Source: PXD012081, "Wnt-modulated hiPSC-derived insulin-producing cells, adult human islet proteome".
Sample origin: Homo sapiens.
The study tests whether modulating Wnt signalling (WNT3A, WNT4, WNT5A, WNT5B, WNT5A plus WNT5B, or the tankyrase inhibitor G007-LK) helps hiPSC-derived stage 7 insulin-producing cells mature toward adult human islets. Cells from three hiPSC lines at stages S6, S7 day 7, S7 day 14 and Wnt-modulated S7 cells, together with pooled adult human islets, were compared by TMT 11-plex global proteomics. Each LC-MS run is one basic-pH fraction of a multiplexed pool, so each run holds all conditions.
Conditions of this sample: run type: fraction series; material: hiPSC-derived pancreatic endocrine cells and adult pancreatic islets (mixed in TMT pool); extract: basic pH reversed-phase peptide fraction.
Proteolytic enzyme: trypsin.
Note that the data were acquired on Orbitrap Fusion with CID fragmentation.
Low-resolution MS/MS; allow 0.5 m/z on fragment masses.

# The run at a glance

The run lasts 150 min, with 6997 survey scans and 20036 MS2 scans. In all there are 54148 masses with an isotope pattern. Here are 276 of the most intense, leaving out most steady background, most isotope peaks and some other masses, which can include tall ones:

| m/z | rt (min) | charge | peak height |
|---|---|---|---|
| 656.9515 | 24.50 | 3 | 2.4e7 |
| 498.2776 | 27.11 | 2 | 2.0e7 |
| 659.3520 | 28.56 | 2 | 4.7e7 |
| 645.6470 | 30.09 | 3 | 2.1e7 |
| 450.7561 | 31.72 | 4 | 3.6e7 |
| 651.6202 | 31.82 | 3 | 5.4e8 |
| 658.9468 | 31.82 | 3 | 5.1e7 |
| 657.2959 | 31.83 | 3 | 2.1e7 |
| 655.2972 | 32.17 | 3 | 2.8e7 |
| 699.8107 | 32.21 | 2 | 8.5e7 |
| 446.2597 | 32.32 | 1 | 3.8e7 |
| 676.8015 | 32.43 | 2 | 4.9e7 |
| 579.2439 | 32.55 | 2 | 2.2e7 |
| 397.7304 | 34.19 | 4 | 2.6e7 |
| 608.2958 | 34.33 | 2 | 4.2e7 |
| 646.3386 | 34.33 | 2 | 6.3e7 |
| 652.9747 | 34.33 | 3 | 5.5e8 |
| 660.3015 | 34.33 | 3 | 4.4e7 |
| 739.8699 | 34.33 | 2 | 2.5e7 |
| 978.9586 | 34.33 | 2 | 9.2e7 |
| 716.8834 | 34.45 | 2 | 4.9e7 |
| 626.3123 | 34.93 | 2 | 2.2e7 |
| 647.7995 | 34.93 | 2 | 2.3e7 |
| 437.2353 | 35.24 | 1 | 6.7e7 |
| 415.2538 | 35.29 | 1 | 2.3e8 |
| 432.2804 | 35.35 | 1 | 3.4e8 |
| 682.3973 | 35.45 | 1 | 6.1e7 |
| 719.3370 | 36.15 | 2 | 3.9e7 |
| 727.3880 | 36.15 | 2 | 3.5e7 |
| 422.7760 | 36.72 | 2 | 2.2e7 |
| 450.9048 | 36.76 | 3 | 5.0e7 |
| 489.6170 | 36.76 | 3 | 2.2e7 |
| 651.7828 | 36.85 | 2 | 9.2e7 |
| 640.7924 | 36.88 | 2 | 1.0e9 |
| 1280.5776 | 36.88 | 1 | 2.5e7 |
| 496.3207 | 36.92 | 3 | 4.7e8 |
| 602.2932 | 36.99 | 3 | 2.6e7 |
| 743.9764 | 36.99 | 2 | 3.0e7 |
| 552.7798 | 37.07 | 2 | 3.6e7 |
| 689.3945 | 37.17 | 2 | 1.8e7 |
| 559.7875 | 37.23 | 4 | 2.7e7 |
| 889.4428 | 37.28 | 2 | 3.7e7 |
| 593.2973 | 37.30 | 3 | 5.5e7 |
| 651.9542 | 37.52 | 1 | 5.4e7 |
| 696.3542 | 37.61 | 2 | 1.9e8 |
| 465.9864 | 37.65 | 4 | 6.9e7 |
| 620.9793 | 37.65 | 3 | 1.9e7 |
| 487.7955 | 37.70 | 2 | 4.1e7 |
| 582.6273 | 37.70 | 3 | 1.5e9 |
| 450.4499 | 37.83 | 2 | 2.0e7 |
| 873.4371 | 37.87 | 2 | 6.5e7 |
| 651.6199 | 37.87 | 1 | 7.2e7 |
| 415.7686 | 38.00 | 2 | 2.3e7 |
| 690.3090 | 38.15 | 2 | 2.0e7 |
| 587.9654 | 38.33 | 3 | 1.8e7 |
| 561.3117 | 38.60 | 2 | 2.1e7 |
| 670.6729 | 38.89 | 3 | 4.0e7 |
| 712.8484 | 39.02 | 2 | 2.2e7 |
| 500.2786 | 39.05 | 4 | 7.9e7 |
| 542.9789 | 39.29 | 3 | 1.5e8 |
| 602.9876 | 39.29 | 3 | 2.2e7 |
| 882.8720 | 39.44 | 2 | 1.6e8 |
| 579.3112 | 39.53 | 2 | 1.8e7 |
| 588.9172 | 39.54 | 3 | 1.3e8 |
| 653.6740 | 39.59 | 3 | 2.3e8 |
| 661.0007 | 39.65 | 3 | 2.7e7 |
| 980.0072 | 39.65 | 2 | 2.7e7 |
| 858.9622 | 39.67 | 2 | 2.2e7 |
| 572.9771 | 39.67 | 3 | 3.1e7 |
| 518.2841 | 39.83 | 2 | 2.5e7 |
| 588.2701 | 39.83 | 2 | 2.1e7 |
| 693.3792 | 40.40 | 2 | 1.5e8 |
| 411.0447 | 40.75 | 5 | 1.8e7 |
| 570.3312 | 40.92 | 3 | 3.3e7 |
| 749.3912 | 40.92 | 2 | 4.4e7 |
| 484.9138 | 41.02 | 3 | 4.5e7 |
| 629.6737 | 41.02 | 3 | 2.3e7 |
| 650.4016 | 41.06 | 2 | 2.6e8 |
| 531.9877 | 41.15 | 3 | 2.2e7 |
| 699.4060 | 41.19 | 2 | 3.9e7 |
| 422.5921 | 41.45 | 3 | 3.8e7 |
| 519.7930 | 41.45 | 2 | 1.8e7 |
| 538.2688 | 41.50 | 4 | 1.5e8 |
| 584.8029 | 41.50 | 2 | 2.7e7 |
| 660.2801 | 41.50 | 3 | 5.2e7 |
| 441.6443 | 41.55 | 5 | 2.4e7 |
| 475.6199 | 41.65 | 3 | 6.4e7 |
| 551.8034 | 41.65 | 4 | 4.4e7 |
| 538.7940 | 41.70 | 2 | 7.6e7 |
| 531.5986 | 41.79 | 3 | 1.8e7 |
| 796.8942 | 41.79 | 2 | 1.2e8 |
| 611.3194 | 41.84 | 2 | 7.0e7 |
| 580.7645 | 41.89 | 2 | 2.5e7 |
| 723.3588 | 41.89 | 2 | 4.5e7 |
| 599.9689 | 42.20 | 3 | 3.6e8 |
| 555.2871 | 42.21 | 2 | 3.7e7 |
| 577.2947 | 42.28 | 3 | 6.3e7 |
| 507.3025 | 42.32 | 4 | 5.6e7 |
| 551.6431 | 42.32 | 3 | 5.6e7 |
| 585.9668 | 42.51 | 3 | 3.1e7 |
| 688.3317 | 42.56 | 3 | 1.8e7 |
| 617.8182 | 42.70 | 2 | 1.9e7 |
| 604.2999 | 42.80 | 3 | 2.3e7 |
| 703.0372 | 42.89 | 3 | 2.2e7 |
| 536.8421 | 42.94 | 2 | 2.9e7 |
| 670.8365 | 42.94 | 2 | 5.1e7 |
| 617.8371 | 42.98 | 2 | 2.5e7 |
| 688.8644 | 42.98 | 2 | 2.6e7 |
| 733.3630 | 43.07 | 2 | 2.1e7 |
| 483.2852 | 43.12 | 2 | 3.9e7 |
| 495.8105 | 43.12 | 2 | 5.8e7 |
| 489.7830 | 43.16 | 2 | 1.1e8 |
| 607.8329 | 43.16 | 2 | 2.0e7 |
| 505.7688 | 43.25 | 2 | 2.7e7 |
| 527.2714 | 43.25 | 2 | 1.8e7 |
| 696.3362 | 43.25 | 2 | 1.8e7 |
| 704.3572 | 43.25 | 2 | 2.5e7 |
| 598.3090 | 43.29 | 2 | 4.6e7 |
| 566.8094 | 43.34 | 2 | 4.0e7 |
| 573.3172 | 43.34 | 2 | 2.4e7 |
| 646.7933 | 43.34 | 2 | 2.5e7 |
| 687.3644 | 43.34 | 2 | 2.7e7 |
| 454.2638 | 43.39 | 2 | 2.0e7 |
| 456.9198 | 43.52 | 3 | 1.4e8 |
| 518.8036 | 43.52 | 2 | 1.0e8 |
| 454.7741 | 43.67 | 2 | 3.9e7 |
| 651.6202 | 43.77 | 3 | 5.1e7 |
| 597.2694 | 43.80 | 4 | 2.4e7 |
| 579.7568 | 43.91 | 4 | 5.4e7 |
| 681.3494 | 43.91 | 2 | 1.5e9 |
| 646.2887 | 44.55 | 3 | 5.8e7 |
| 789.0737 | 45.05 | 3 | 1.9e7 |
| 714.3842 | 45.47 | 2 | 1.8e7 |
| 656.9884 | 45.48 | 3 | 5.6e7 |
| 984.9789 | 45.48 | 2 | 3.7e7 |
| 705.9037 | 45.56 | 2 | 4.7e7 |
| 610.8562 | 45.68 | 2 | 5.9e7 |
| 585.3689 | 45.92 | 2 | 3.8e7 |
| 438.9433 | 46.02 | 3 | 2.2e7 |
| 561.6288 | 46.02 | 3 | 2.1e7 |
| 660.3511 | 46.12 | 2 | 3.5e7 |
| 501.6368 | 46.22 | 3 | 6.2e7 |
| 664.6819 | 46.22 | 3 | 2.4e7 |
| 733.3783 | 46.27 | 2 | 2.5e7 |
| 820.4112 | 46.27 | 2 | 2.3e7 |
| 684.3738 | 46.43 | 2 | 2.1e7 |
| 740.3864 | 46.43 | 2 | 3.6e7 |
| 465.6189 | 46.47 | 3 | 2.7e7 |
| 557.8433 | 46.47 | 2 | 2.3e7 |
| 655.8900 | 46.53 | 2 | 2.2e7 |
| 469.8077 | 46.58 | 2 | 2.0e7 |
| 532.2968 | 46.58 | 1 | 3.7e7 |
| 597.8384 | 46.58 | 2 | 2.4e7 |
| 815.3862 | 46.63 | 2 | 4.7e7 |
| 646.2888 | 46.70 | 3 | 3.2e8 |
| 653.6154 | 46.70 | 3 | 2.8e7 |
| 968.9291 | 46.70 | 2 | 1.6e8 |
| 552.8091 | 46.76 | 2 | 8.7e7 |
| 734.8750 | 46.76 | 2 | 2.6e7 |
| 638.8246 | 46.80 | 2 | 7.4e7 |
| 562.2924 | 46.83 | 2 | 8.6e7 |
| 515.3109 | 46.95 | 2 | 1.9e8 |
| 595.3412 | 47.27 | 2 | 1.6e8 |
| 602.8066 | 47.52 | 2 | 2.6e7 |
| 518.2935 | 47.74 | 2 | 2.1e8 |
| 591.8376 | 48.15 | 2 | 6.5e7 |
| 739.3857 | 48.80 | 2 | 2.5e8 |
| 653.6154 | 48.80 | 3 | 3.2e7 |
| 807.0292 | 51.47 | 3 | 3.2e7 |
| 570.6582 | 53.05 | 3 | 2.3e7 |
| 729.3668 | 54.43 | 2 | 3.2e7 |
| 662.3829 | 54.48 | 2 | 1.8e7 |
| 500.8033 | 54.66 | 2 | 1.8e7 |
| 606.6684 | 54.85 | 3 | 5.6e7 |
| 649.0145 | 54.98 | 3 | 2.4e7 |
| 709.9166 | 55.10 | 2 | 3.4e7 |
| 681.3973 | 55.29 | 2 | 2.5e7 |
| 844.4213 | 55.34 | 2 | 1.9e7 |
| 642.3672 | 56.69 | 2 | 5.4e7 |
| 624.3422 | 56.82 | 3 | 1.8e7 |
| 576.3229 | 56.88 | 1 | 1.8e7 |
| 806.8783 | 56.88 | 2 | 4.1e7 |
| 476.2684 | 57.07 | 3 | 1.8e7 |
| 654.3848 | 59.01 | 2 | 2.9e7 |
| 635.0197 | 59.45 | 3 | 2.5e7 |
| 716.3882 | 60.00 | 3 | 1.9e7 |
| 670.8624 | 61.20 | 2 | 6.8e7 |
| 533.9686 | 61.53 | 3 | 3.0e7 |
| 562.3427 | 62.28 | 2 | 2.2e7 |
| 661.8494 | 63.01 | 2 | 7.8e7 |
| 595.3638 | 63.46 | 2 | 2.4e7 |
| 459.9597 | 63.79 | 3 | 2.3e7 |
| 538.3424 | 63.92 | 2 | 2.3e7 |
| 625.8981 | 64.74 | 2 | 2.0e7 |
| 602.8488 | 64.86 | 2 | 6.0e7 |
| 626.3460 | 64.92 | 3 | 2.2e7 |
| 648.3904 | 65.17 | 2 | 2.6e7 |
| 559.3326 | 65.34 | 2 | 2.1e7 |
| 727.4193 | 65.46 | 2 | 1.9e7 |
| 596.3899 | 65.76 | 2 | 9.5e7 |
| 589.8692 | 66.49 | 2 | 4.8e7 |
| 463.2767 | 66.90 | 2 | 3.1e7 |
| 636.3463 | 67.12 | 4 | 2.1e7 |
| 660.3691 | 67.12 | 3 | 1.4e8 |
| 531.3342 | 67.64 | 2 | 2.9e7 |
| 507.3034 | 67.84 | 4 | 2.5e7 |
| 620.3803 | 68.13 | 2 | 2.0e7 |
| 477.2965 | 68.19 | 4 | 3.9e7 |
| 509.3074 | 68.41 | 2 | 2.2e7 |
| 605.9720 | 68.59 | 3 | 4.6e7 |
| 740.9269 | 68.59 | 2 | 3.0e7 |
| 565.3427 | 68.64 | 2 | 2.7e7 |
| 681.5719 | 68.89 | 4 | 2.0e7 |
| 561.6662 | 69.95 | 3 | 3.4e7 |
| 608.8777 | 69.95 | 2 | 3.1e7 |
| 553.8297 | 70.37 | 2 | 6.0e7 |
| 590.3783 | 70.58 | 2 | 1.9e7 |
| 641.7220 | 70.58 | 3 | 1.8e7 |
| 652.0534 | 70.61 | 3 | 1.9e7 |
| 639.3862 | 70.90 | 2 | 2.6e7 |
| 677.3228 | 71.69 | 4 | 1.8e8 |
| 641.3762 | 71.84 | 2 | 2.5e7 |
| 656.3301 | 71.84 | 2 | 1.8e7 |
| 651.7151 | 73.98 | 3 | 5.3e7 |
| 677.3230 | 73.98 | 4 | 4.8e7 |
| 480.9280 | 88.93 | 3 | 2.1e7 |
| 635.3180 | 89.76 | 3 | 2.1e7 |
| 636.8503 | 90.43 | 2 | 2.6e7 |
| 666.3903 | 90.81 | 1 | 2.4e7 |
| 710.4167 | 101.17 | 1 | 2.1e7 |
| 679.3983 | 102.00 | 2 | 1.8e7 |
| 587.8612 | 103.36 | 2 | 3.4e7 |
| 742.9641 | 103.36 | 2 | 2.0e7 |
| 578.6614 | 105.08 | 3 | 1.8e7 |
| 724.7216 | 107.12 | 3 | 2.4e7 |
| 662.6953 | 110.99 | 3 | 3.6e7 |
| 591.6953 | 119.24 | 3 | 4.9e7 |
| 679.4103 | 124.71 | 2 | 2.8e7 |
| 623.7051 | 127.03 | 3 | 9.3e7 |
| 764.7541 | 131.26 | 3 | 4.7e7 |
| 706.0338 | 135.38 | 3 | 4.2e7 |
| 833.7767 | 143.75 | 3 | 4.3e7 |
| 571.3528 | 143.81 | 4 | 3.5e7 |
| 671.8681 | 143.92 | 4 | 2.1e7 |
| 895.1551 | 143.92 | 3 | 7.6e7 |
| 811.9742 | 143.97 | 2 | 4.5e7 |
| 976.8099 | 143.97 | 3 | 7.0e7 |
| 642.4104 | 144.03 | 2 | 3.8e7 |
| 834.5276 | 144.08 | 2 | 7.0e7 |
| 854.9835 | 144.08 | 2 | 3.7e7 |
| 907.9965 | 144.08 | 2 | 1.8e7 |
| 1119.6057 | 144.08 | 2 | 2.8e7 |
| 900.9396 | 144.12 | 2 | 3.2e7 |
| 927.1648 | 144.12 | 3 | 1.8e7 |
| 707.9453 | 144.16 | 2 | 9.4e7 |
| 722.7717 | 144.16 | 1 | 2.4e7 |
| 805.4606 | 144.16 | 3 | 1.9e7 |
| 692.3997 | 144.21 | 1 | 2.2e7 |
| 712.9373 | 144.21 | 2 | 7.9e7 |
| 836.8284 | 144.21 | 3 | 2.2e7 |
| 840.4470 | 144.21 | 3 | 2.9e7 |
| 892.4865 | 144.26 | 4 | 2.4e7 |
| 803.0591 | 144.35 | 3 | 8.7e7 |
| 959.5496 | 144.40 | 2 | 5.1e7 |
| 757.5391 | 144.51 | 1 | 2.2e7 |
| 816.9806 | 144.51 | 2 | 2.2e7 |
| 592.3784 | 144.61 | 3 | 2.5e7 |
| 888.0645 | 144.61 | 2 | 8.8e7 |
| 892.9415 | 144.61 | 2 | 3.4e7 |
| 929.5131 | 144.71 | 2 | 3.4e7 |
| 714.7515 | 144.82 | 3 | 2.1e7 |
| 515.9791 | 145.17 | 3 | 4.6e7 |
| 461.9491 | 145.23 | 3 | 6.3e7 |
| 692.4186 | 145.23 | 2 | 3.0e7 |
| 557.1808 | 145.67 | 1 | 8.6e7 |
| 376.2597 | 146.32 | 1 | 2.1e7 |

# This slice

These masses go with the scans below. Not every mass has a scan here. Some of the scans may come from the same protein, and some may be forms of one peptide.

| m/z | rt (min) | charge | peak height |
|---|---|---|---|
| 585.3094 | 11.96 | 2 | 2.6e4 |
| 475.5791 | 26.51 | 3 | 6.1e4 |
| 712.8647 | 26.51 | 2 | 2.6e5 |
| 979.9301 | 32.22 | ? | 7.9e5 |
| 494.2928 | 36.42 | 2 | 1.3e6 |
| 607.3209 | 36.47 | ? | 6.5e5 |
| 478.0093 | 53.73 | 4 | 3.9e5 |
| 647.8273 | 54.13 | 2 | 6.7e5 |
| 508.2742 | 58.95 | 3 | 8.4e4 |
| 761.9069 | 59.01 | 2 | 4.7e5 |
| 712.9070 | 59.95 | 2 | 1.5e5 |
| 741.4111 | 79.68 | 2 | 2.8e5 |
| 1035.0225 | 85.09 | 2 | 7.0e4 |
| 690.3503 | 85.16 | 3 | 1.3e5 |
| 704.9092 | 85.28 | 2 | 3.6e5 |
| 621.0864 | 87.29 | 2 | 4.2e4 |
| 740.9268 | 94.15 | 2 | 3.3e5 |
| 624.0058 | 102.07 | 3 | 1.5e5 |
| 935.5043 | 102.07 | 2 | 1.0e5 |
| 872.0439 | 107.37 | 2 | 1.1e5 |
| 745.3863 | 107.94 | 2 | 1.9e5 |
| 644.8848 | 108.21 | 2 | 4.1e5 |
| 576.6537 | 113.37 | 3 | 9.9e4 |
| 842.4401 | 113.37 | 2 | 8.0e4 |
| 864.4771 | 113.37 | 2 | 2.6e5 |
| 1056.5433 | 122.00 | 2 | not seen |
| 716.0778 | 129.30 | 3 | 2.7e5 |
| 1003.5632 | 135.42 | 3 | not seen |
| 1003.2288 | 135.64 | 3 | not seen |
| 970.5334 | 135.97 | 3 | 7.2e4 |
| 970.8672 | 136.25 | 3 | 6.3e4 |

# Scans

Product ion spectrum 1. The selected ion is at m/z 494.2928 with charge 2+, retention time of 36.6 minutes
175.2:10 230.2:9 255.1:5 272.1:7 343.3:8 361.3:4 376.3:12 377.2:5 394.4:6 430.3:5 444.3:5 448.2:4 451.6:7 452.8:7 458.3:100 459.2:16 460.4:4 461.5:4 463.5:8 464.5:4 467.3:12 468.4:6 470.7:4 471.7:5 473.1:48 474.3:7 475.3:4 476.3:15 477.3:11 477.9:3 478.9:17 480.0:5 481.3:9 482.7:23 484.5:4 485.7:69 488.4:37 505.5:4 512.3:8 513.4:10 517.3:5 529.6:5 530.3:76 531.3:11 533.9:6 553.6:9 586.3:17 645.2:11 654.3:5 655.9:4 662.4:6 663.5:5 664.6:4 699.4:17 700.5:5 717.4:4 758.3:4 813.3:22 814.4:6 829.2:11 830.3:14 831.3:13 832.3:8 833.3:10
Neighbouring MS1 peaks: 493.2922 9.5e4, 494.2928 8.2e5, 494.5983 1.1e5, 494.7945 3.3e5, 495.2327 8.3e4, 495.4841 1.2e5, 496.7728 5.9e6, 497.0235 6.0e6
Peptide call: [TMT6plex]-LDGAINR - 85% / [TMT6plex]-LDGALNR - 10%
The I/L forms fit the peaks equally well.
Peak identities for the first candidate:
y1+ +R: 175.2
y4+ +AIN: 473.1
y5+ +G: 530.3
y6+ +D: 645.2
b1+ +[TMT6plex]-L: 343.3
b2+ +D: 458.3
b4+ +GA: 586.3
b5+ +I: 699.4
b6+ +N: 813.3
y2-NH3+: 272.1
a2+: 430.3
p-H2O++: 485.7
b2+ iso1: 459.2
y5+ iso1: 531.3
b5+ iso1: 700.5
b6+ iso1: 814.4

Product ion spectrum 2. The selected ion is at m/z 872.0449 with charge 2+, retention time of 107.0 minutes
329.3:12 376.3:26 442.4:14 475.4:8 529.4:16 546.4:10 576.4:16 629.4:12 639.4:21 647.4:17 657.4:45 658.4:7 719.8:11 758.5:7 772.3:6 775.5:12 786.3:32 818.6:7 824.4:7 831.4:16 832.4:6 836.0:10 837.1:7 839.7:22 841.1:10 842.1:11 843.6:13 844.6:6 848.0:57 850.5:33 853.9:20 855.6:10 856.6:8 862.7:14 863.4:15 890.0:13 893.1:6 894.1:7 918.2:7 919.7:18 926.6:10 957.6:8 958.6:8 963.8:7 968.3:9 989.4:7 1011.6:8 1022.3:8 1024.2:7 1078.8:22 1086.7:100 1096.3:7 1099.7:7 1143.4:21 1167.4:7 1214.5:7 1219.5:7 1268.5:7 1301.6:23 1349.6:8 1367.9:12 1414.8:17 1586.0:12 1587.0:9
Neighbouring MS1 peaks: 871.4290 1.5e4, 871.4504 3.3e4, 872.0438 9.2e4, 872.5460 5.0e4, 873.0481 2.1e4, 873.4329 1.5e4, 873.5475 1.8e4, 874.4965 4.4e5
Peptide call: [TMT6plex]-VLSQPLTQATVK[TMT6plex] - 99%
Peak identities:
y1+ +K[TMT6plex]: 376.3
y2+ +V: 475.4
y3+ +T: 576.4
y4+ +A: 647.4
y5+ +Q: 775.5
y8+ +PLT: 1086.7
y11+ +LSQ: 1414.8
b1+ +[TMT6plex]-V: 329.3
b2+ +L: 442.4
b3+ +S: 529.4
b4+ +Q: 657.4
b11+: 1367.9
y5-NH3+: 758.5
b4-H2O+: 639.4
b6-NH3+: 850.5
a4+ or y4-H2O+: 629.4
b4+ iso1: 658.4

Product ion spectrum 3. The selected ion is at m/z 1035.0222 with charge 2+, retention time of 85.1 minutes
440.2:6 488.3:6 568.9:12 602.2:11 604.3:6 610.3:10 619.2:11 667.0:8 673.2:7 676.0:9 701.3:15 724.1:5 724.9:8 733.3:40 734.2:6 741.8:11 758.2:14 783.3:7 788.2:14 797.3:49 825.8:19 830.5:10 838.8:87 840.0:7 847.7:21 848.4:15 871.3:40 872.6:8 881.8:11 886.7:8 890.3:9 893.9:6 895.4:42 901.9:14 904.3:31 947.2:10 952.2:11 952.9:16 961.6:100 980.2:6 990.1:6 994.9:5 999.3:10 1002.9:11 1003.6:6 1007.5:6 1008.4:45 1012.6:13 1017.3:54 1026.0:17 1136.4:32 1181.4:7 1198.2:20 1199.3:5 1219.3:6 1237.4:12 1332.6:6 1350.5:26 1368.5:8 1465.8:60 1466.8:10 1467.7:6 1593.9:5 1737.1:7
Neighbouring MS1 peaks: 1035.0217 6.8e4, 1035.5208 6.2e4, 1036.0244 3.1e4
Peptide call: [TMT6plex]-EENVGLHQTLDQTLNE - 99%
Peak identities:
y5+: 604.3
y10+: 1198.2
y12+ +GL: 1368.5
b2+ +[TMT6plex]-EE: 488.3
b3+ +N: 602.2
b4+ +V: 701.3
b5+ +G: 758.2
b6+ +L: 871.3
b7+ +H: 1008.4
b8+ +Q: 1136.4
b8++: 568.9
b9+ +T: 1237.4
b9++: 619.2
b10+ +L: 1350.5
b11+ +D: 1465.8
b11++: 733.3
b12+ +Q: 1593.9
b12++: 797.3
b14++ +TL: 904.3
b15++ +N: 961.6
y10-NH3+: 1181.4
b9-H2O+: 1219.3
b10-H2O+: 1332.6
a4+: 673.2
b10++ or y12-H2O++: 676.0
p-H2O++: 1026.0
y10+ iso1: 1199.3
b11+ iso1: 1466.8

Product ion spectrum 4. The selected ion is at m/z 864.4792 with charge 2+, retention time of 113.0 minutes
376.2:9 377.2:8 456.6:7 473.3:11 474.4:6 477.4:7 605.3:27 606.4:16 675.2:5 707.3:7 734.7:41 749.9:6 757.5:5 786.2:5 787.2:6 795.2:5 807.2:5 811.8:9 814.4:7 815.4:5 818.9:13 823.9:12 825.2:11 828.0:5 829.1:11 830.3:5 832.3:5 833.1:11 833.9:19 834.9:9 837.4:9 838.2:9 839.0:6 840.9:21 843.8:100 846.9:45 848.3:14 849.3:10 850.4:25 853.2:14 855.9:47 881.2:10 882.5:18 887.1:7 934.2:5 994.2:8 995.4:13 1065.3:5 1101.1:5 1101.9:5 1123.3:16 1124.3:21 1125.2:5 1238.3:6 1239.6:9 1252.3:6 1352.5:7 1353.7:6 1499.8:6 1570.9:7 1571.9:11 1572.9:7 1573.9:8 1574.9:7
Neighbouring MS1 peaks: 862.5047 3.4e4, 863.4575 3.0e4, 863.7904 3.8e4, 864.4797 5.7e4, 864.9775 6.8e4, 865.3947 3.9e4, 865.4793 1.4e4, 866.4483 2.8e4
Peptide call: [TMT6plex]-FLDEISSTETK[TMT6plex] - 99%
Peak identities:
y1+ +K[TMT6plex]: 376.2
y2+ +T: 477.4
y4+ +TE: 707.3
y6+ +SS: 881.2
b3+ +[TMT6plex]-FLD: 605.3
b4+ +E: 734.7
b10+: 1352.5
b2-NH3+: 473.3
p-H2O++: 855.9
b10+ iso1: 1353.7

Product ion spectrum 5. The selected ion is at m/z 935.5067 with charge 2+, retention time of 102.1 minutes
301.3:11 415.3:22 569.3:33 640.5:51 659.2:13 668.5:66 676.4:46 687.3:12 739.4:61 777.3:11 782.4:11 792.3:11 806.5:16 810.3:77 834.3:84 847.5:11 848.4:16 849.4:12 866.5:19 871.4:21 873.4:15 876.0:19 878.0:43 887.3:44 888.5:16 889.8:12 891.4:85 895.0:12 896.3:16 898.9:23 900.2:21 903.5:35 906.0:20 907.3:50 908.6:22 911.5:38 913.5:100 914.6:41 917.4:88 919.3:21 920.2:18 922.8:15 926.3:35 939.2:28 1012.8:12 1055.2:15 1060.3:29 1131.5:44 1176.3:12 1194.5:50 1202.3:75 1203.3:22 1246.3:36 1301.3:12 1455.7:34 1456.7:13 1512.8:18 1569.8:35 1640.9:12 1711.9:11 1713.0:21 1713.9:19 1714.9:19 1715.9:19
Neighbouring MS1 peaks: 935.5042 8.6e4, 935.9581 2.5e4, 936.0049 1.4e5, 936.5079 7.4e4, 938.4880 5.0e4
Peptide call: [TMT6plex]-AGGPGVAAEPGTPFSIGR - 99%
Peak identities:
y6+: 676.4
y7+ +T: 777.3
y8+ +G: 834.3
y10+ +EP: 1060.3
y11+ +A: 1131.5
y12+ +A: 1202.3
y15+ +PGV: 1455.7
y16+ +G: 1512.8
y17+ +G: 1569.8
b1+ +[TMT6plex]-A: 301.3
b3+ +GG: 415.3
b5+ +PG: 569.3
b6+ +V: 668.5
b7+ +A: 739.4
b8+ +A: 810.3
b9+ +E: 939.2
b12+ +PGT: 1194.5
y6-NH3+: 659.2
b8-H2O+: 792.3
a8+: 782.4
p-H2O++: 926.3
y12+ iso1: 1203.3
y15+ iso1: 1456.7

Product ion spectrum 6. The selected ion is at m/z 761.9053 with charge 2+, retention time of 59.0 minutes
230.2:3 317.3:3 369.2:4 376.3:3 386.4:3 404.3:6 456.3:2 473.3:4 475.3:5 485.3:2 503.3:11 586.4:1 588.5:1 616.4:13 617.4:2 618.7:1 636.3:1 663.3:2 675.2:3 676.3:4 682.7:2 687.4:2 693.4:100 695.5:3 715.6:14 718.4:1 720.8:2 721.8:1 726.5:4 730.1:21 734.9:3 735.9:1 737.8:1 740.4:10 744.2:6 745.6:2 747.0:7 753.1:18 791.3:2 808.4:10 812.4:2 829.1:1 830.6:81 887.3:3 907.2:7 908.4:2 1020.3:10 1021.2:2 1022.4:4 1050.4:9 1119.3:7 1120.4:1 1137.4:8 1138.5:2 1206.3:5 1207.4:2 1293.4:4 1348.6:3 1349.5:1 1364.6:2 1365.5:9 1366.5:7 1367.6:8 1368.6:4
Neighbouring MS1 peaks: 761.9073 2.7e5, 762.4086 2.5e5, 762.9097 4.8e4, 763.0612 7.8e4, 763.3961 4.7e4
Peptide call: [TMT6plex]-SSVLVDGYSPNR - 99%
Peak identities:
y4+: 473.3
y5+ +Y: 636.3
y6+ +G: 693.4
y7+ +D: 808.4
y9+ +LV: 1020.3
b1+ +[TMT6plex]-S: 317.3
b2+ +S: 404.3
b3+ +V: 503.3
b4+ +L: 616.4
b5+ +V: 715.6
b6+ +D: 830.6
b7+ +G: 887.3
b8+ +Y: 1050.4
b11+ +SPN: 1348.6
y3-NH3+: 369.2
y6-NH3+: 676.3
a2+: 376.3
a3+: 475.3
p-H2O++: 753.1
b4+ iso1: 617.4
y9+ iso1: 1021.2
b11+ iso1: 1349.5

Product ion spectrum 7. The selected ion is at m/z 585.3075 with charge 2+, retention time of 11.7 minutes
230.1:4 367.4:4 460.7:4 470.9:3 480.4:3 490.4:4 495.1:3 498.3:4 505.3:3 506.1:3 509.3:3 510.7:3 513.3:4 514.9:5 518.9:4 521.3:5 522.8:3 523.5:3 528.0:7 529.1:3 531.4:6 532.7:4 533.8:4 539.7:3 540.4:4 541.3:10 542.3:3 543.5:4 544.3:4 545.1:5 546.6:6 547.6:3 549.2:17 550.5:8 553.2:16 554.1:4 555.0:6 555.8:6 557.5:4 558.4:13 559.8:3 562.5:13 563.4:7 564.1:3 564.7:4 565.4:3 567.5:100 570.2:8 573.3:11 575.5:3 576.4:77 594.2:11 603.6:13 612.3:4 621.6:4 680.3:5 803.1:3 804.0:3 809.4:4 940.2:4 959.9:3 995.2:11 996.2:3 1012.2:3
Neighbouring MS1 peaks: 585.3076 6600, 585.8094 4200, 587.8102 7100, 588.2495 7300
Peptide call: [TMT6plex]-HIAEEADR - 90%
Peak identities:
b4+: 680.3
b5+ +E: 809.4
b7+ +AD: 995.2
p-H2O++: 576.4
b7+ iso1: 996.2

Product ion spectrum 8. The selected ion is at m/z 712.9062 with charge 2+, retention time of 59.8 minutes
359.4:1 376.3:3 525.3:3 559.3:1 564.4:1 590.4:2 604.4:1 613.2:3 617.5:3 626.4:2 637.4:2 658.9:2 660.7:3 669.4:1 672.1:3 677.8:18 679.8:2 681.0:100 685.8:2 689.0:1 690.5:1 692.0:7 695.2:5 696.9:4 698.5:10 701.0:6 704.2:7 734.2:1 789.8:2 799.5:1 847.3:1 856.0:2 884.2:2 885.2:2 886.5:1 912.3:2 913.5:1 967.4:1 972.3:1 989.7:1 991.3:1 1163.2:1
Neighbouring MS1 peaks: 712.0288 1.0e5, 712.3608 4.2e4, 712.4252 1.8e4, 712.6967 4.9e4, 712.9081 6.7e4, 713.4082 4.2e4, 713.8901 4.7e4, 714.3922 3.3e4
Peptide call: [TMT6plex]-EVTM[Oxidation]ELTK[TMT6plex] - 90%
Peak identities:
y1+ +K[TMT6plex]: 376.3

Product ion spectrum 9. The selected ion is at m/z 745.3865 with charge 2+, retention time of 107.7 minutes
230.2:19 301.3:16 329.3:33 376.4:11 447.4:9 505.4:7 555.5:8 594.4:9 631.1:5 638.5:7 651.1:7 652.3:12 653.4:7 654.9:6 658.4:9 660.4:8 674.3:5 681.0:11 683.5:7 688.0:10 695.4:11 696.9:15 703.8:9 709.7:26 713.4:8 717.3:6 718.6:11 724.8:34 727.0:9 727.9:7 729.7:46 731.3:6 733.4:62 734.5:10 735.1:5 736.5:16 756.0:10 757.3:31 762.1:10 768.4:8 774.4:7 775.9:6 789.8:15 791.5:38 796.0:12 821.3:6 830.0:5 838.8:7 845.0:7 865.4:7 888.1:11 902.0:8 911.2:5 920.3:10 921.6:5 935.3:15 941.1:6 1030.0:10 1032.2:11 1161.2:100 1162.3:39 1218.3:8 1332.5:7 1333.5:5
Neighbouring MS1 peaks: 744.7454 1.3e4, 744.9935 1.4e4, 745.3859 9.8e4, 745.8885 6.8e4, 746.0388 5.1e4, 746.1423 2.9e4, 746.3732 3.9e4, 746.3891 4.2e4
Peptide call: [TMT6plex]-VPESDFQWPR - 95%
Peak identities:
y5+: 733.4
y7+ +SD: 935.3
y9+ +PE: 1161.2
b1+ +[TMT6plex]-V: 329.3
b3+ +PE: 555.5
b5+ +SD: 757.3
a1+: 301.3
p-H2O++: 736.5
y5+ iso1: 734.5
y9+ iso1: 1162.3

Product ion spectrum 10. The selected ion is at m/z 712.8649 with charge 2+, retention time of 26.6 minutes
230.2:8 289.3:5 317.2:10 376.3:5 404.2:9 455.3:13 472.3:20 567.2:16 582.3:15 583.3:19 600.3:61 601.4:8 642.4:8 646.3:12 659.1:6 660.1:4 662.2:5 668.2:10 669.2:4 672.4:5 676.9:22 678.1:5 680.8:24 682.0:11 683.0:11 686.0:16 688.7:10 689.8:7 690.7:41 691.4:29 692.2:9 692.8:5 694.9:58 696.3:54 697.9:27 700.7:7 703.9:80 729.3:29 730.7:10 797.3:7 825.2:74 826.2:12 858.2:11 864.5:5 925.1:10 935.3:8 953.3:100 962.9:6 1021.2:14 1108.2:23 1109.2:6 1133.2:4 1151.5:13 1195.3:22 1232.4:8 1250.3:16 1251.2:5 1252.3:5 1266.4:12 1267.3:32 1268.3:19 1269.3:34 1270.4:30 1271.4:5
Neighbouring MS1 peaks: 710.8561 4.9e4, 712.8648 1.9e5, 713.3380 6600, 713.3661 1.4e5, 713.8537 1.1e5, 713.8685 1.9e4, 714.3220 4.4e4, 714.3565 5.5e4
Peptide call: [TMT6plex]-SSYEEQPTVR - 99%
Peak identities:
y4+: 472.3
y5+ +Q: 600.3
y6+ +E: 729.3
y7+ +E: 858.2
y8+ +Y: 1021.2
y9+ +S: 1108.2
b1+ +[TMT6plex]-S: 317.2
b2+ +S: 404.2
b3+ +Y: 567.2
b4+ +E: 696.3
b5+ +E: 825.2
b6+ +Q: 953.3
b8+ +PT: 1151.5
y5-H2O+: 582.3
y5-NH3+: 583.3
b6-H2O+: 935.3
b9-H2O+: 1232.4
a1+: 289.3
a2+: 376.3
a4+: 668.2
a5+: 797.3
p-H2O++: 703.9
y5+ iso1: 601.4
b5+ iso1: 826.2
y9+ iso1: 1109.2

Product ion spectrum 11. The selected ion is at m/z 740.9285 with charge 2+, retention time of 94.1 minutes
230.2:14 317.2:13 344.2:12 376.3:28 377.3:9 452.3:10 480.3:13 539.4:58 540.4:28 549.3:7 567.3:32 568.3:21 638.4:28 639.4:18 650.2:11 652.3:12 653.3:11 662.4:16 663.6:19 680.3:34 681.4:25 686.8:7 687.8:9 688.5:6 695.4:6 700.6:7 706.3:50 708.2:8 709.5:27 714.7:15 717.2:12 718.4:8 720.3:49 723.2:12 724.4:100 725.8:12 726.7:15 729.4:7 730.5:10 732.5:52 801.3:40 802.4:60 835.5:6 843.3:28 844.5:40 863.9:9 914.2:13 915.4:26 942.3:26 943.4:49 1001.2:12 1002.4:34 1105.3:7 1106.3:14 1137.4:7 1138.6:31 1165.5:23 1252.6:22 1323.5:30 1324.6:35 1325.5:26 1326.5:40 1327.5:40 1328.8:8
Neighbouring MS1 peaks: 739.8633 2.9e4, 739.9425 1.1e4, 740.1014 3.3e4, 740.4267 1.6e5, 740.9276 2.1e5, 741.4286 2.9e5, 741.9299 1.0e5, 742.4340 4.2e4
Peptide call: [TMT6plex]-SYSIYVYK[TMT6plex] - 99%
Peak identities:
y1+ +K[TMT6plex]: 376.3
y3+ +VY: 638.4
y4+ +Y: 801.3
b1+ +[TMT6plex]-S: 317.2
b2+ +Y: 480.3
b3+ +S: 567.3
b4+ +I: 680.3
b5+ +Y: 843.3
b3-H2O+: 549.3
b4-H2O+: 662.4
a2+: 452.3
a4+: 652.3
y2+ or a3+: 539.4
y1+ iso1: 377.3

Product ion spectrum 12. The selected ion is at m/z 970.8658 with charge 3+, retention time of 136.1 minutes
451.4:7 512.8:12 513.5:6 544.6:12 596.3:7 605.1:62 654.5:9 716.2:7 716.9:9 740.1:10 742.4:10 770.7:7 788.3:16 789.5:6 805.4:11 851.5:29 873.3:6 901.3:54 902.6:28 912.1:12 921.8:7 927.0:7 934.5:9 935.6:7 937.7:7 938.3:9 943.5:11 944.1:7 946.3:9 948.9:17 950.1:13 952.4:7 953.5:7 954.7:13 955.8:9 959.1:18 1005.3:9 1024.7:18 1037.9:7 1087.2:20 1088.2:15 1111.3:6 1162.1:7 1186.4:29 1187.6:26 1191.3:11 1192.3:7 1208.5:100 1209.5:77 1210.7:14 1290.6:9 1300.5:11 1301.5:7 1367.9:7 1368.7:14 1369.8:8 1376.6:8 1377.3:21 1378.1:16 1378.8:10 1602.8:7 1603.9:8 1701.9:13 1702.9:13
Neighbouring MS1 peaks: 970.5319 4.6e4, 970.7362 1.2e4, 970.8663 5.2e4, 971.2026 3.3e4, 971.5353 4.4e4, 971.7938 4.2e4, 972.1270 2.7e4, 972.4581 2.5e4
Peptide call: [TMT6plex]-TQQSNIWVNMGNVPSPNAPLK[TMT6plex]R with an M+1 precursor - 98%
Peak identities:
y4+: 742.4
y7+ +PNA: 1024.7
y7++: 512.8
y8+ +S: 1111.3
y9+ +P: 1208.5
y9++: 605.1
y10++ +V: 654.5
y13++ +MGN: 805.4
y15++ +VN: 912.1
y16++ +W: 1005.3
y19++ +SNI: 1162.1
b5+: 788.3
b6+ +I: 901.3
b7+ +W: 1087.2
b8+ +V: 1186.4
b9+ +N: 1300.5
b10++ +M: 716.2
b12+ +GN: 1602.8
b13+ +V: 1701.9
b13++: 851.5
b15++ +PS: 943.5
b21++: 1368.7
b15-H2O++: 934.5
a6+: 873.3
y12++ or y18-H2O+++: 740.1
y10-NH3+ or y21++: 1290.6
b5+ iso1: 789.5
b7+ iso1: 1088.2
b8+ iso1: 1187.6
y9+ iso1: 1209.5
b9+ iso1: 1301.5
b12+ iso1: 1603.9
b13+ iso1: 1702.9

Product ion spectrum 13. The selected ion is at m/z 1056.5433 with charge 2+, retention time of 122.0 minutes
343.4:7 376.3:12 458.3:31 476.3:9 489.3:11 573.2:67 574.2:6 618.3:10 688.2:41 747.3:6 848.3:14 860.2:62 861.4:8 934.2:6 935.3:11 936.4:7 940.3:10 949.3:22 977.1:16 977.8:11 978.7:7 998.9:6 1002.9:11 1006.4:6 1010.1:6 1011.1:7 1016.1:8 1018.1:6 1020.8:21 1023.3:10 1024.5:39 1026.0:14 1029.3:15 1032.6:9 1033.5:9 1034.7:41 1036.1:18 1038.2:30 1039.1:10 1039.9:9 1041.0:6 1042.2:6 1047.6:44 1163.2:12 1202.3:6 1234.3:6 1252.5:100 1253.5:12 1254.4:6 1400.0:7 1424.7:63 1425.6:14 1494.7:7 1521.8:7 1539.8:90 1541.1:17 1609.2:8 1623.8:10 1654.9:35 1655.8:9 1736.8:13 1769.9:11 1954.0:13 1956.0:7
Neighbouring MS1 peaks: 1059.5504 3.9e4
Peptide call: [TMT6plex]-IDN[Deamidated]DGDGFVTTEELK[TMT6plex] - 99%
Peak identities:
y1+ +K[TMT6plex]: 376.3
y2+ +L: 489.3
y3+ +E: 618.3
y4+ +E: 747.3
y5+ +T: 848.3
y6+ +T: 949.3
y9+ +GFV: 1252.5
y11+ +GD: 1424.7
y12+ +D: 1539.8
y13+ +N[Deamidated]: 1654.9
y14+ +D: 1769.9
b2+ +[TMT6plex]-ID: 458.3
b3+ +N[Deamidated]: 573.2
b4+ +D: 688.2
b6+ +GD: 860.2
b12+: 1494.7
b13+ +E: 1623.8
b14+ +L: 1736.8
y12-H2O+: 1521.8
p-H2O++: 1047.6
b3+ iso1: 574.2
b6+ iso1: 861.4
y9+ iso1: 1253.5
y11+ iso1: 1425.6
y13+ iso1: 1655.8

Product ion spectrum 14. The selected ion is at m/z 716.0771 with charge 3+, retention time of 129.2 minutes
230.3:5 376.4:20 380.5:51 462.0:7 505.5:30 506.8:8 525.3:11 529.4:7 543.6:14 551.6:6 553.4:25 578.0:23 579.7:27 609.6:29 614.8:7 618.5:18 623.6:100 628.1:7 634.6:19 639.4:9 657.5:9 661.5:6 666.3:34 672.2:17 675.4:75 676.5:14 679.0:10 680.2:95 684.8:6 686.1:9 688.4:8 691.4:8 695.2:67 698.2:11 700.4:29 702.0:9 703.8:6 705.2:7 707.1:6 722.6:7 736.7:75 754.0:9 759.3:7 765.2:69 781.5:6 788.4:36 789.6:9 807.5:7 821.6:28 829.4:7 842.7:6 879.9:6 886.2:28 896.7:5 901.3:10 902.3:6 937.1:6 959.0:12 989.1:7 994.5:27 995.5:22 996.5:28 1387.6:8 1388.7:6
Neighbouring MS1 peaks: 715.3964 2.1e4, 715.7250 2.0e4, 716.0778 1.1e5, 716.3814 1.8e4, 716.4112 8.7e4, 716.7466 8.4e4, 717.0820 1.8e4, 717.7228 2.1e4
Peptide call: [TMT6plex]-GK[TMT6plex]DYYC[Carbamidomethyl]ILGIEK[TMT6plex] - 99%
Peak identities:
y1+ +K[TMT6plex]: 376.4
y2+ +E: 505.5
y3+ +I: 618.5
y4+ +G: 675.4
y5+ +L: 788.4
b3++ +[TMT6plex]-GK[TMT6plex]D: 380.5
b4++ +Y: 462.0
b5++ +Y: 543.6
b6++ +C[Carbamidomethyl]: 623.6
b7++ +I: 680.2
b8++ +L: 736.7
b9++ +G: 765.2
b10++ +I: 821.6
b11++ +E: 886.2
y4-H2O+: 657.5
y4+ iso1: 676.5
y5+ iso1: 789.6

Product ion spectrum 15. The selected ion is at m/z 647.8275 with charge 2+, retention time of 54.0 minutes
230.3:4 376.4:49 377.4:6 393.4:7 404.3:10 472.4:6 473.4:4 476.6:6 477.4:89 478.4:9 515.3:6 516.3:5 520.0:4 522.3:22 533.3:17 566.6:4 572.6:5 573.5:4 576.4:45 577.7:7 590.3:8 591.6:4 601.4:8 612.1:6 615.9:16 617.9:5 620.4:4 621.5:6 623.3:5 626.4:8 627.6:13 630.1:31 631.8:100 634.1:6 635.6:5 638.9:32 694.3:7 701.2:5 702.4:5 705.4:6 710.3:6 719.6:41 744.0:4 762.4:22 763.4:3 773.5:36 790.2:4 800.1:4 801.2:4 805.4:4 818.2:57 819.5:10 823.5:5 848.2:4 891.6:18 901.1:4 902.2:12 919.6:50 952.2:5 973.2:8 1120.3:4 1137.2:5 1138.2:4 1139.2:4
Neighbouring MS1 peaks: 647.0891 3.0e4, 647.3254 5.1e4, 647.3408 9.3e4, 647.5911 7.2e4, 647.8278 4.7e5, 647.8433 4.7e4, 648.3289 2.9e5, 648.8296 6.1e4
Peptide call: [TMT6plex]-LEEGDEAFR - 99%
Peak identities:
y3+ +AFR: 393.4
y4+ +E: 522.3
y6+ +GD: 694.3
y7+ +E: 823.5
b2+ +[TMT6plex]-LE: 472.4
b3+ +E: 601.4
b5+ +GD: 773.5
b6+ +E: 902.2
b7+ +A: 973.2
y5-NH3+: 620.4
y7-H2O+: 805.4
p-H2O++: 638.9

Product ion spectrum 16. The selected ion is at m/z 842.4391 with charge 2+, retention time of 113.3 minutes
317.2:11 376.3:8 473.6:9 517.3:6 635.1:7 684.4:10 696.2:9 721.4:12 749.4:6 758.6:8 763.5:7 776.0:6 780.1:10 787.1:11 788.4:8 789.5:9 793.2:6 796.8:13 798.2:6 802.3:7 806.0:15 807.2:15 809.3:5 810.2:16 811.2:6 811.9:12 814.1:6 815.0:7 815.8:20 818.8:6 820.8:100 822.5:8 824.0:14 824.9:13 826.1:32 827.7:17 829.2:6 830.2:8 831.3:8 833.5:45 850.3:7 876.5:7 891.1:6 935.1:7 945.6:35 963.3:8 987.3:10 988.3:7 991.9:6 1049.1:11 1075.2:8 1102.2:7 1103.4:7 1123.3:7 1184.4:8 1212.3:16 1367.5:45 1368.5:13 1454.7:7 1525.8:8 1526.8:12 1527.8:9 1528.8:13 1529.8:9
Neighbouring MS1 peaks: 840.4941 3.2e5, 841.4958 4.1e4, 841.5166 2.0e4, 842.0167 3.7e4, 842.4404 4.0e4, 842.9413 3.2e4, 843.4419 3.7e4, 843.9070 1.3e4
Peptide call: [TMT6plex]-SPFC[Carbamidomethyl]LTNYPVTR - 99%
Peak identities:
y5+: 635.1
y6+ +N: 749.4
y7+ +T: 850.3
y8+ +L: 963.3
y9+ +C[Carbamidomethyl]: 1123.3
y11+ +PF: 1367.5
y11++: 684.4
b1+ +[TMT6plex]-S: 317.2
b4+ +PFC[Carbamidomethyl]: 721.4
b8+: 1212.3
a8+: 1184.4
p-H2O++: 833.5
y11+ iso1: 1368.5

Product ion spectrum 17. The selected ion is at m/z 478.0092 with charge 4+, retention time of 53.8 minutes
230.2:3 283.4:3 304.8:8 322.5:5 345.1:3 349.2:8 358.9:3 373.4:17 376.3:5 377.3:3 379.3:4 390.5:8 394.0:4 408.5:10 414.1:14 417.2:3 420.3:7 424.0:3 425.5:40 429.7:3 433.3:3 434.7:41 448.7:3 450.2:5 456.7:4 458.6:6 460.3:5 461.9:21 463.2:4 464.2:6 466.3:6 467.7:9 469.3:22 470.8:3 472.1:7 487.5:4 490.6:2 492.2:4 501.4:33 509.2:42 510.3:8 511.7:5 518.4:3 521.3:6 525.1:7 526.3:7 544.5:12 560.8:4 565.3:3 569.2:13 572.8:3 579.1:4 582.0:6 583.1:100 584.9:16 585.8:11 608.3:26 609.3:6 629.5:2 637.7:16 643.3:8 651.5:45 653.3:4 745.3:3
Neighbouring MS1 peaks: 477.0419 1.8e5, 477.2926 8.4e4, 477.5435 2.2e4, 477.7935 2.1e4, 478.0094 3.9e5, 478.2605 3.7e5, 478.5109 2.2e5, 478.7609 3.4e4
Peptide call: [TMT6plex]-EK[TMT6plex]VWYHVC[Carbamidomethyl]SSR - 99%
Peak identities:
y3+ +SSR: 349.2
y4+ +C[Carbamidomethyl]: 509.2
y5+ +V: 608.3
y6++ +H: 373.4
b3++ +[TMT6plex]-EK[TMT6plex]V: 408.5
b4++ +W: 501.4
b5++ +Y: 583.1
b6++ +H: 651.5
b6+++: 434.7
b7+++ +V: 467.7
y4+ iso1: 510.3
y5+ iso1: 609.3

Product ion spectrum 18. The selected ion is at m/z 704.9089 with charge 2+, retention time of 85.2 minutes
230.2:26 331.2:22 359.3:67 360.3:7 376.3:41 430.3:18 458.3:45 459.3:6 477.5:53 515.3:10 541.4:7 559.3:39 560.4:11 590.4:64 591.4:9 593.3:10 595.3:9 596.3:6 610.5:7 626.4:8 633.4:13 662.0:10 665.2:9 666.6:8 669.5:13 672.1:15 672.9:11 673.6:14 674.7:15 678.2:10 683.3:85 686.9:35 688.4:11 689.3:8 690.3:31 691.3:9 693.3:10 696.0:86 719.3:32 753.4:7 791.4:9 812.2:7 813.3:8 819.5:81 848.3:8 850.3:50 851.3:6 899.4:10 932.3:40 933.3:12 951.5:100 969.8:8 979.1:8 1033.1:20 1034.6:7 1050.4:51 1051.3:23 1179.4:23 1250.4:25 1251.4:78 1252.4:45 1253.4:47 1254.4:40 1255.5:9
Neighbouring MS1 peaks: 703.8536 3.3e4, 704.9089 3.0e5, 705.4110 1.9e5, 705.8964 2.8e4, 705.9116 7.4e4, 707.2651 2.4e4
Peptide call: [TMT6plex]-EVTMELTK[TMT6plex] - 99%
Peak identities:
y1+ +K[TMT6plex]: 376.3
y2+ +T: 477.5
y3+ +L: 590.4
y4+ +E: 719.3
y5+ +M: 850.3
y6+ +T: 951.5
y7+ +V: 1050.4
b1+ +[TMT6plex]-E: 359.3
b2+ +V: 458.3
b3+ +T: 559.3
b4+ +M: 690.3
b5+ +E: 819.5
b6+ +L: 932.3
b3-H2O+: 541.4
a1+: 331.2
a2+: 430.3
a5+: 791.4
p-H2O++: 696.0
b3+ iso1: 560.4
y3+ iso1: 591.4
b4+ iso1: 691.3
y5+ iso1: 851.3
b6+ iso1: 933.3
y7+ iso1: 1051.3

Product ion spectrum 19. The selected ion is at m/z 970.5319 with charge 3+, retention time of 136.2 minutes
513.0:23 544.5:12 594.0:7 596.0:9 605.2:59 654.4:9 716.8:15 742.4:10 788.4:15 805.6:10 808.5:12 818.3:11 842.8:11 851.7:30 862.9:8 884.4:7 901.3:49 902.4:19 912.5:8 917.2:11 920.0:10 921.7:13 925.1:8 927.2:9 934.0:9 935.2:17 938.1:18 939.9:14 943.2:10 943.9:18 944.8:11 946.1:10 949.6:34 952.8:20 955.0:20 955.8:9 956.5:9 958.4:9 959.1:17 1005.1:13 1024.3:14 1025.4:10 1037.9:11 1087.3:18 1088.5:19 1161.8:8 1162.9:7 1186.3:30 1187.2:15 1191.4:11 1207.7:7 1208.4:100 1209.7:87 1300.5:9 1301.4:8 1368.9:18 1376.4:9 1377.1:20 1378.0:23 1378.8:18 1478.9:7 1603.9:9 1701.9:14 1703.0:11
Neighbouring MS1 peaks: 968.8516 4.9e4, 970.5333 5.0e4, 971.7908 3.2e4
Peptide call: [TMT6plex]-TQQSNIWVNMGNVPSPNAPLK[TMT6plex]R - 99%
Peak identities:
y4+: 742.4
y6+ +NA: 927.2
y7+ +P: 1024.3
y9+ +PS: 1208.4
y9++: 605.2
y10++ +V: 654.4
y12+ +GN: 1478.9
y13++ +M: 805.6
y14++ +N: 862.9
y16++ +WV: 1005.1
y19++ +SNI: 1161.8
b6+: 901.3
b7+ +W: 1087.3
b8+ +V: 1186.3
b9+ +N: 1300.5
b13++: 851.7
b15++ +PS: 943.2
y9-NH3+: 1191.4
b6-NH3+: 884.4
b6+ iso1: 902.4
y7+ iso1: 1025.4
b8+ iso1: 1187.2
b9+ iso1: 1301.4

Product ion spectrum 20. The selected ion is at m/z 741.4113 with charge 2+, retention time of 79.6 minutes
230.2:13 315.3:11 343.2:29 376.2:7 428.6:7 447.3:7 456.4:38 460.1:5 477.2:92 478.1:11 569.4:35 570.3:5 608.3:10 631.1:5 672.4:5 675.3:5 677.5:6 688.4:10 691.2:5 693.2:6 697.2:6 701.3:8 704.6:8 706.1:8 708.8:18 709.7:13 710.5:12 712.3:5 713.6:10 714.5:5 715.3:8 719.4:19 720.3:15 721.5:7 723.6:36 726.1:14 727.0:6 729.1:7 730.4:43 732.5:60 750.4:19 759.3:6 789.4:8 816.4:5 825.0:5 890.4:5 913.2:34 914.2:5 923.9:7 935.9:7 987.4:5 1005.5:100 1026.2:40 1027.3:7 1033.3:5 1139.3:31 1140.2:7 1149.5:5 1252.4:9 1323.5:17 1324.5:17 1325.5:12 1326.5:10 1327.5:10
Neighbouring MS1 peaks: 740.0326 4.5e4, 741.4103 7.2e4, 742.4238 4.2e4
Peptide call: [TMT6plex]-LILYGTDGSGTR - 99%
Peak identities:
y5+: 477.2
y7+ +TD: 693.2
y8+ +G: 750.4
y9+ +Y: 913.2
y10+ +L: 1026.2
y11+ +I: 1139.3
b1+ +[TMT6plex]-L: 343.2
b2+ +I: 456.4
b3+ +L: 569.4
b5+ +YG: 789.4
b6+ +T: 890.4
b7+ +D: 1005.5
b9+ +GS: 1149.5
y5-NH3+: 460.1
y7-H2O+: 675.3
a1+: 315.3
a4+: 704.6
y5+ iso1: 478.1
y9+ iso1: 914.2
y10+ iso1: 1027.3
y11+ iso1: 1140.2

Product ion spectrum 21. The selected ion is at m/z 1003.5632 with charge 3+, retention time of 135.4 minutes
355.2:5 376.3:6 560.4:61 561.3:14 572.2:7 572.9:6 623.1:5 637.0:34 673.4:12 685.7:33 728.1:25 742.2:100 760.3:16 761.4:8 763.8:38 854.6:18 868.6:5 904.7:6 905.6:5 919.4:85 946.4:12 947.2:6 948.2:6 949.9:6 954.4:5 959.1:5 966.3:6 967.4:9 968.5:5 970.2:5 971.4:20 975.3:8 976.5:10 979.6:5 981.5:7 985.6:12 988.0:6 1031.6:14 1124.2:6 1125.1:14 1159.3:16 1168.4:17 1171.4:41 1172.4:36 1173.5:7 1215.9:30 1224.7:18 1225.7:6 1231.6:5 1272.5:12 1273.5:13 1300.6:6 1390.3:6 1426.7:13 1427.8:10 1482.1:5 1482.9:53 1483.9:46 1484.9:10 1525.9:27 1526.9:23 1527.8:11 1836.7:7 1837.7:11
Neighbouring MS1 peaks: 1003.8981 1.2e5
Peptide call: [TMT6plex]-EAVQK[TMT6plex]EEPIPQEPQWSLPSK[TMT6plex] with an M+1 precursor - 99%
Peak identities:
y1+ +K[TMT6plex]: 376.3
y3+ +PS: 560.4
y4+ +L: 673.4
y5+ +S: 760.3
y6+ +W: 946.4
y8+ +PQ: 1171.4
y9+ +E: 1300.6
y11+ +PQ: 1525.9
y11++: 763.8
y13++ +PI: 868.6
b7++: 637.0
b8++ +P: 685.7
b9+ +I: 1482.9
b9++: 742.2
b11++ +PQ: 854.6
b12++ +E: 919.4
b13++ +P: 967.4
b14++ +Q: 1031.6
b15++ +W: 1125.1
b16++ +S: 1168.4
b17++ +L: 1224.7
b18++ +P: 1273.5
b16-H2O++: 1159.3
b17-H2O++: 1215.9
y3+ iso1: 561.3
y5+ iso1: 761.4
y6+ iso1: 947.2
y8+ iso1: 1172.4
b9+ iso1: 1483.9
y11+ iso1: 1526.9

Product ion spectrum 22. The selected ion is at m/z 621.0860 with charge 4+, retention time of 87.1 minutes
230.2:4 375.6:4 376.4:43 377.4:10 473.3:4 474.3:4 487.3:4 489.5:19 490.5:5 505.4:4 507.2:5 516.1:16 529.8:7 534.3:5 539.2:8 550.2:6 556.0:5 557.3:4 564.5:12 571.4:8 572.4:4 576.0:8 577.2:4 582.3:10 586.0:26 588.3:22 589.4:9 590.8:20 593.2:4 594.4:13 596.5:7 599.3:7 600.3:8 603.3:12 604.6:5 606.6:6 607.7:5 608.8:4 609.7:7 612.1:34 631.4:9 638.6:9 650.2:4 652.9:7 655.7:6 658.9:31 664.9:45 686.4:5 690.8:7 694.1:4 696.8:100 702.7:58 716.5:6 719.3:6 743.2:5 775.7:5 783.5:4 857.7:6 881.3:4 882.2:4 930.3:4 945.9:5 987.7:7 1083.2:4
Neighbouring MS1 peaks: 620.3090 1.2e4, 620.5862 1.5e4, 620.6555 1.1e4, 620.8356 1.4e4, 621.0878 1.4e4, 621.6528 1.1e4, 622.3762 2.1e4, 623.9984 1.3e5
Peptide call: [TMT6plex]-EVLDEDTDEEK[TMT6plex]ETLK[TMT6plex] with an M+1 precursor - 99%
Peak identities:
y1+ +K[TMT6plex]: 376.4
y2+ +L: 489.5
b3+ +[TMT6plex]-EVL: 571.4
b4+ +D: 686.4
b9++: 638.6
b10++ +E: 702.7
y1+ iso1: 377.4
y2+ iso1: 490.5

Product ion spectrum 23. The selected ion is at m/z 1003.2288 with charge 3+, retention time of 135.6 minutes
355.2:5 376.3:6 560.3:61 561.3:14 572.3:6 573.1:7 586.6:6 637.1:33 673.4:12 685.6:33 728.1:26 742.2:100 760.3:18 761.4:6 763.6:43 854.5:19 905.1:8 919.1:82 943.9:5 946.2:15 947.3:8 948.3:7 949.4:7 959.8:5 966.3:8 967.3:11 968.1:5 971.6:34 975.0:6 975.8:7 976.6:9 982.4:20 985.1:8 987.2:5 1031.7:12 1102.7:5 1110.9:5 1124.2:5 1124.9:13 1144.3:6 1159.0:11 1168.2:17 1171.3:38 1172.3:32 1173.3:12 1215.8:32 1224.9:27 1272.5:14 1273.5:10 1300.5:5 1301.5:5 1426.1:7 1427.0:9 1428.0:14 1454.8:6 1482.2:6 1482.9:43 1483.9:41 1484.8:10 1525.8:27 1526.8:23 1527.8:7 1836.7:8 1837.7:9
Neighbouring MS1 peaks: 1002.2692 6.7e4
Peptide call: [TMT6plex]-EAVQK[TMT6plex]EEPIPQEPQWSLPSK[TMT6plex] - 99%
Peak identities:
y1+ +K[TMT6plex]: 376.3
y3+ +PS: 560.3
y4+ +L: 673.4
y5+ +S: 760.3
y6+ +W: 946.2
y8+ +PQ: 1171.3
y9+ +E: 1300.5
y11+ +PQ: 1525.8
y11++: 763.6
b6++: 572.3
b7+ +E: 1272.5
b7++: 637.1
b8++ +P: 685.6
b9+ +I: 1482.9
b9++: 742.2
b11++ +PQ: 854.5
b12+ +E: 1836.7
b12++: 919.1
b13++ +P: 967.3
b14++ +Q: 1031.7
b15++ +W: 1124.9
b16++ +S: 1168.2
b17++ +L: 1224.9
b16-H2O++: 1159.0
a9+: 1454.8
y3+ iso1: 561.3
y5+ iso1: 761.4
y6+ iso1: 947.3
y8+ iso1: 1172.3
b7+ iso1: 1273.5
y9+ iso1: 1301.5
b9+ iso1: 1483.9
y11+ iso1: 1526.8
b12+ iso1: 1837.7

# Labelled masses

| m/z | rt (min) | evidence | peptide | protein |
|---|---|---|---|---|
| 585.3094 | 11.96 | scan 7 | [TMT6plex]-HIAEEADR | TPM4 (or a close relative) |
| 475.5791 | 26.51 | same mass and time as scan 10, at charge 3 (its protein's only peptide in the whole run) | [TMT6plex]-SSYEEQPTVR | TMEM231 (rests on one peptide) |
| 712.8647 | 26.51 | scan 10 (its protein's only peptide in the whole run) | [TMT6plex]-SSYEEQPTVR | TMEM231 (rests on one peptide) |
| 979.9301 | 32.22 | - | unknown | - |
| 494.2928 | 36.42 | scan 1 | [TMT6plex]-LDGAINR | PHKA2 (or a close relative) |
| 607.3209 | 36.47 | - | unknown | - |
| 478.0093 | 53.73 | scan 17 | [TMT6plex]-EK[TMT6plex]VWYHVC[Carbamidomethyl]SSR | DDX1 |
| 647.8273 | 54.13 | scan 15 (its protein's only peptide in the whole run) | [TMT6plex]-LEEGDEAFR | LONRF2 (rests on one peptide) |
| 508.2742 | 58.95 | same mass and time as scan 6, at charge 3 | [TMT6plex]-SSVLVDGYSPNR | MUC16 |
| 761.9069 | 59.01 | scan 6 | [TMT6plex]-SSVLVDGYSPNR | MUC16 |
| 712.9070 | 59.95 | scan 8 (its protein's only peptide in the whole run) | [TMT6plex]-EVTM[Oxidation]ELTK[TMT6plex] | TTYH2 (rests on one peptide) |
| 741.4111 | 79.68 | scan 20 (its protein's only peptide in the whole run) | [TMT6plex]-LILYGTDGSGTR | PIGW (rests on one peptide) |
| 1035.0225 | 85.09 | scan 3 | [TMT6plex]-EENVGLHQTLDQTLNE | TPM4 |
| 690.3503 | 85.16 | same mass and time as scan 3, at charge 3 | [TMT6plex]-EENVGLHQTLDQTLNE | TPM4 |
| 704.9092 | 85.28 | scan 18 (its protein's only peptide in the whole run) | [TMT6plex]-EVTMELTK[TMT6plex] | TTYH2 (rests on one peptide) |
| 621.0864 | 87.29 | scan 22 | [TMT6plex]-EVLDEDTDEEK[TMT6plex]ETLK[TMT6plex] with an M+1 precursor | RABGAP1 |
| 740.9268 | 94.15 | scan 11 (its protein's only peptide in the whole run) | [TMT6plex]-SYSIYVYK[TMT6plex] | H2BC26 (or a close relative) (rests on one peptide) |
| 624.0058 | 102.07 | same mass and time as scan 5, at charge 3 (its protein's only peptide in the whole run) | [TMT6plex]-AGGPGVAAEPGTPFSIGR | DMWD (rests on one peptide) |
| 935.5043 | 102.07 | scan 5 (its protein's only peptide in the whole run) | [TMT6plex]-AGGPGVAAEPGTPFSIGR | DMWD (rests on one peptide) |
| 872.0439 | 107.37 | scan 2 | [TMT6plex]-VLSQPLTQATVK[TMT6plex] | RPN2 |
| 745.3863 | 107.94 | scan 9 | [TMT6plex]-VPESDFQWPR | PHKA2 |
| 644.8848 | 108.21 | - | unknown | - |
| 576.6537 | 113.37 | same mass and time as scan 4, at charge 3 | [TMT6plex]-FLDEISSTETK[TMT6plex] | RASA2 |
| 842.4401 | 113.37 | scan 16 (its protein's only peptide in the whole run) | [TMT6plex]-SPFC[Carbamidomethyl]LTNYPVTR | PGAP6 (rests on one peptide) |
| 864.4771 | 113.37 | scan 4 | [TMT6plex]-FLDEISSTETK[TMT6plex] | RASA2 |
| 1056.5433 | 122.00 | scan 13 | [TMT6plex]-IDN[Deamidated]DGDGFVTTEELK[TMT6plex] | RCN1 |
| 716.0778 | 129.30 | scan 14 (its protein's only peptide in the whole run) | [TMT6plex]-GK[TMT6plex]DYYC[Carbamidomethyl]ILGIEK[TMT6plex] | DNAJB4 (rests on one peptide) |
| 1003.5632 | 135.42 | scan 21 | [TMT6plex]-EAVQK[TMT6plex]EEPIPQEPQWSLPSK[TMT6plex] with an M+1 precursor | MAP7D1 |
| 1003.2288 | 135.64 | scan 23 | [TMT6plex]-EAVQK[TMT6plex]EEPIPQEPQWSLPSK[TMT6plex] | MAP7D1 |
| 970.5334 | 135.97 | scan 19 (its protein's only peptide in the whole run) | [TMT6plex]-TQQSNIWVNMGNVPSPNAPLK[TMT6plex]R | USP32 (rests on one peptide) |
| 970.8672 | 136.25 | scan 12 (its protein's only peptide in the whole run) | [TMT6plex]-TQQSNIWVNMGNVPSPNAPLK[TMT6plex]R with an M+1 precursor | USP32 (rests on one peptide) |

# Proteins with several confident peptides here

- Scans 1 and 9: 2 peptides of Phosphorylase b kinase regulatory subunit alpha, liver isoform (PHKA2, P46019). These scans cover residues 743-752 and 1073-1079 of its 1235 residues. 1 of the peptides could also come from a close relative.
- Scans 3 and 7: 2 peptides of Tropomyosin alpha-4 chain (TPM4, P67936). These scans cover residues 117-124 and 229-244 of its 248 residues. 1 of the peptides could also come from a close relative.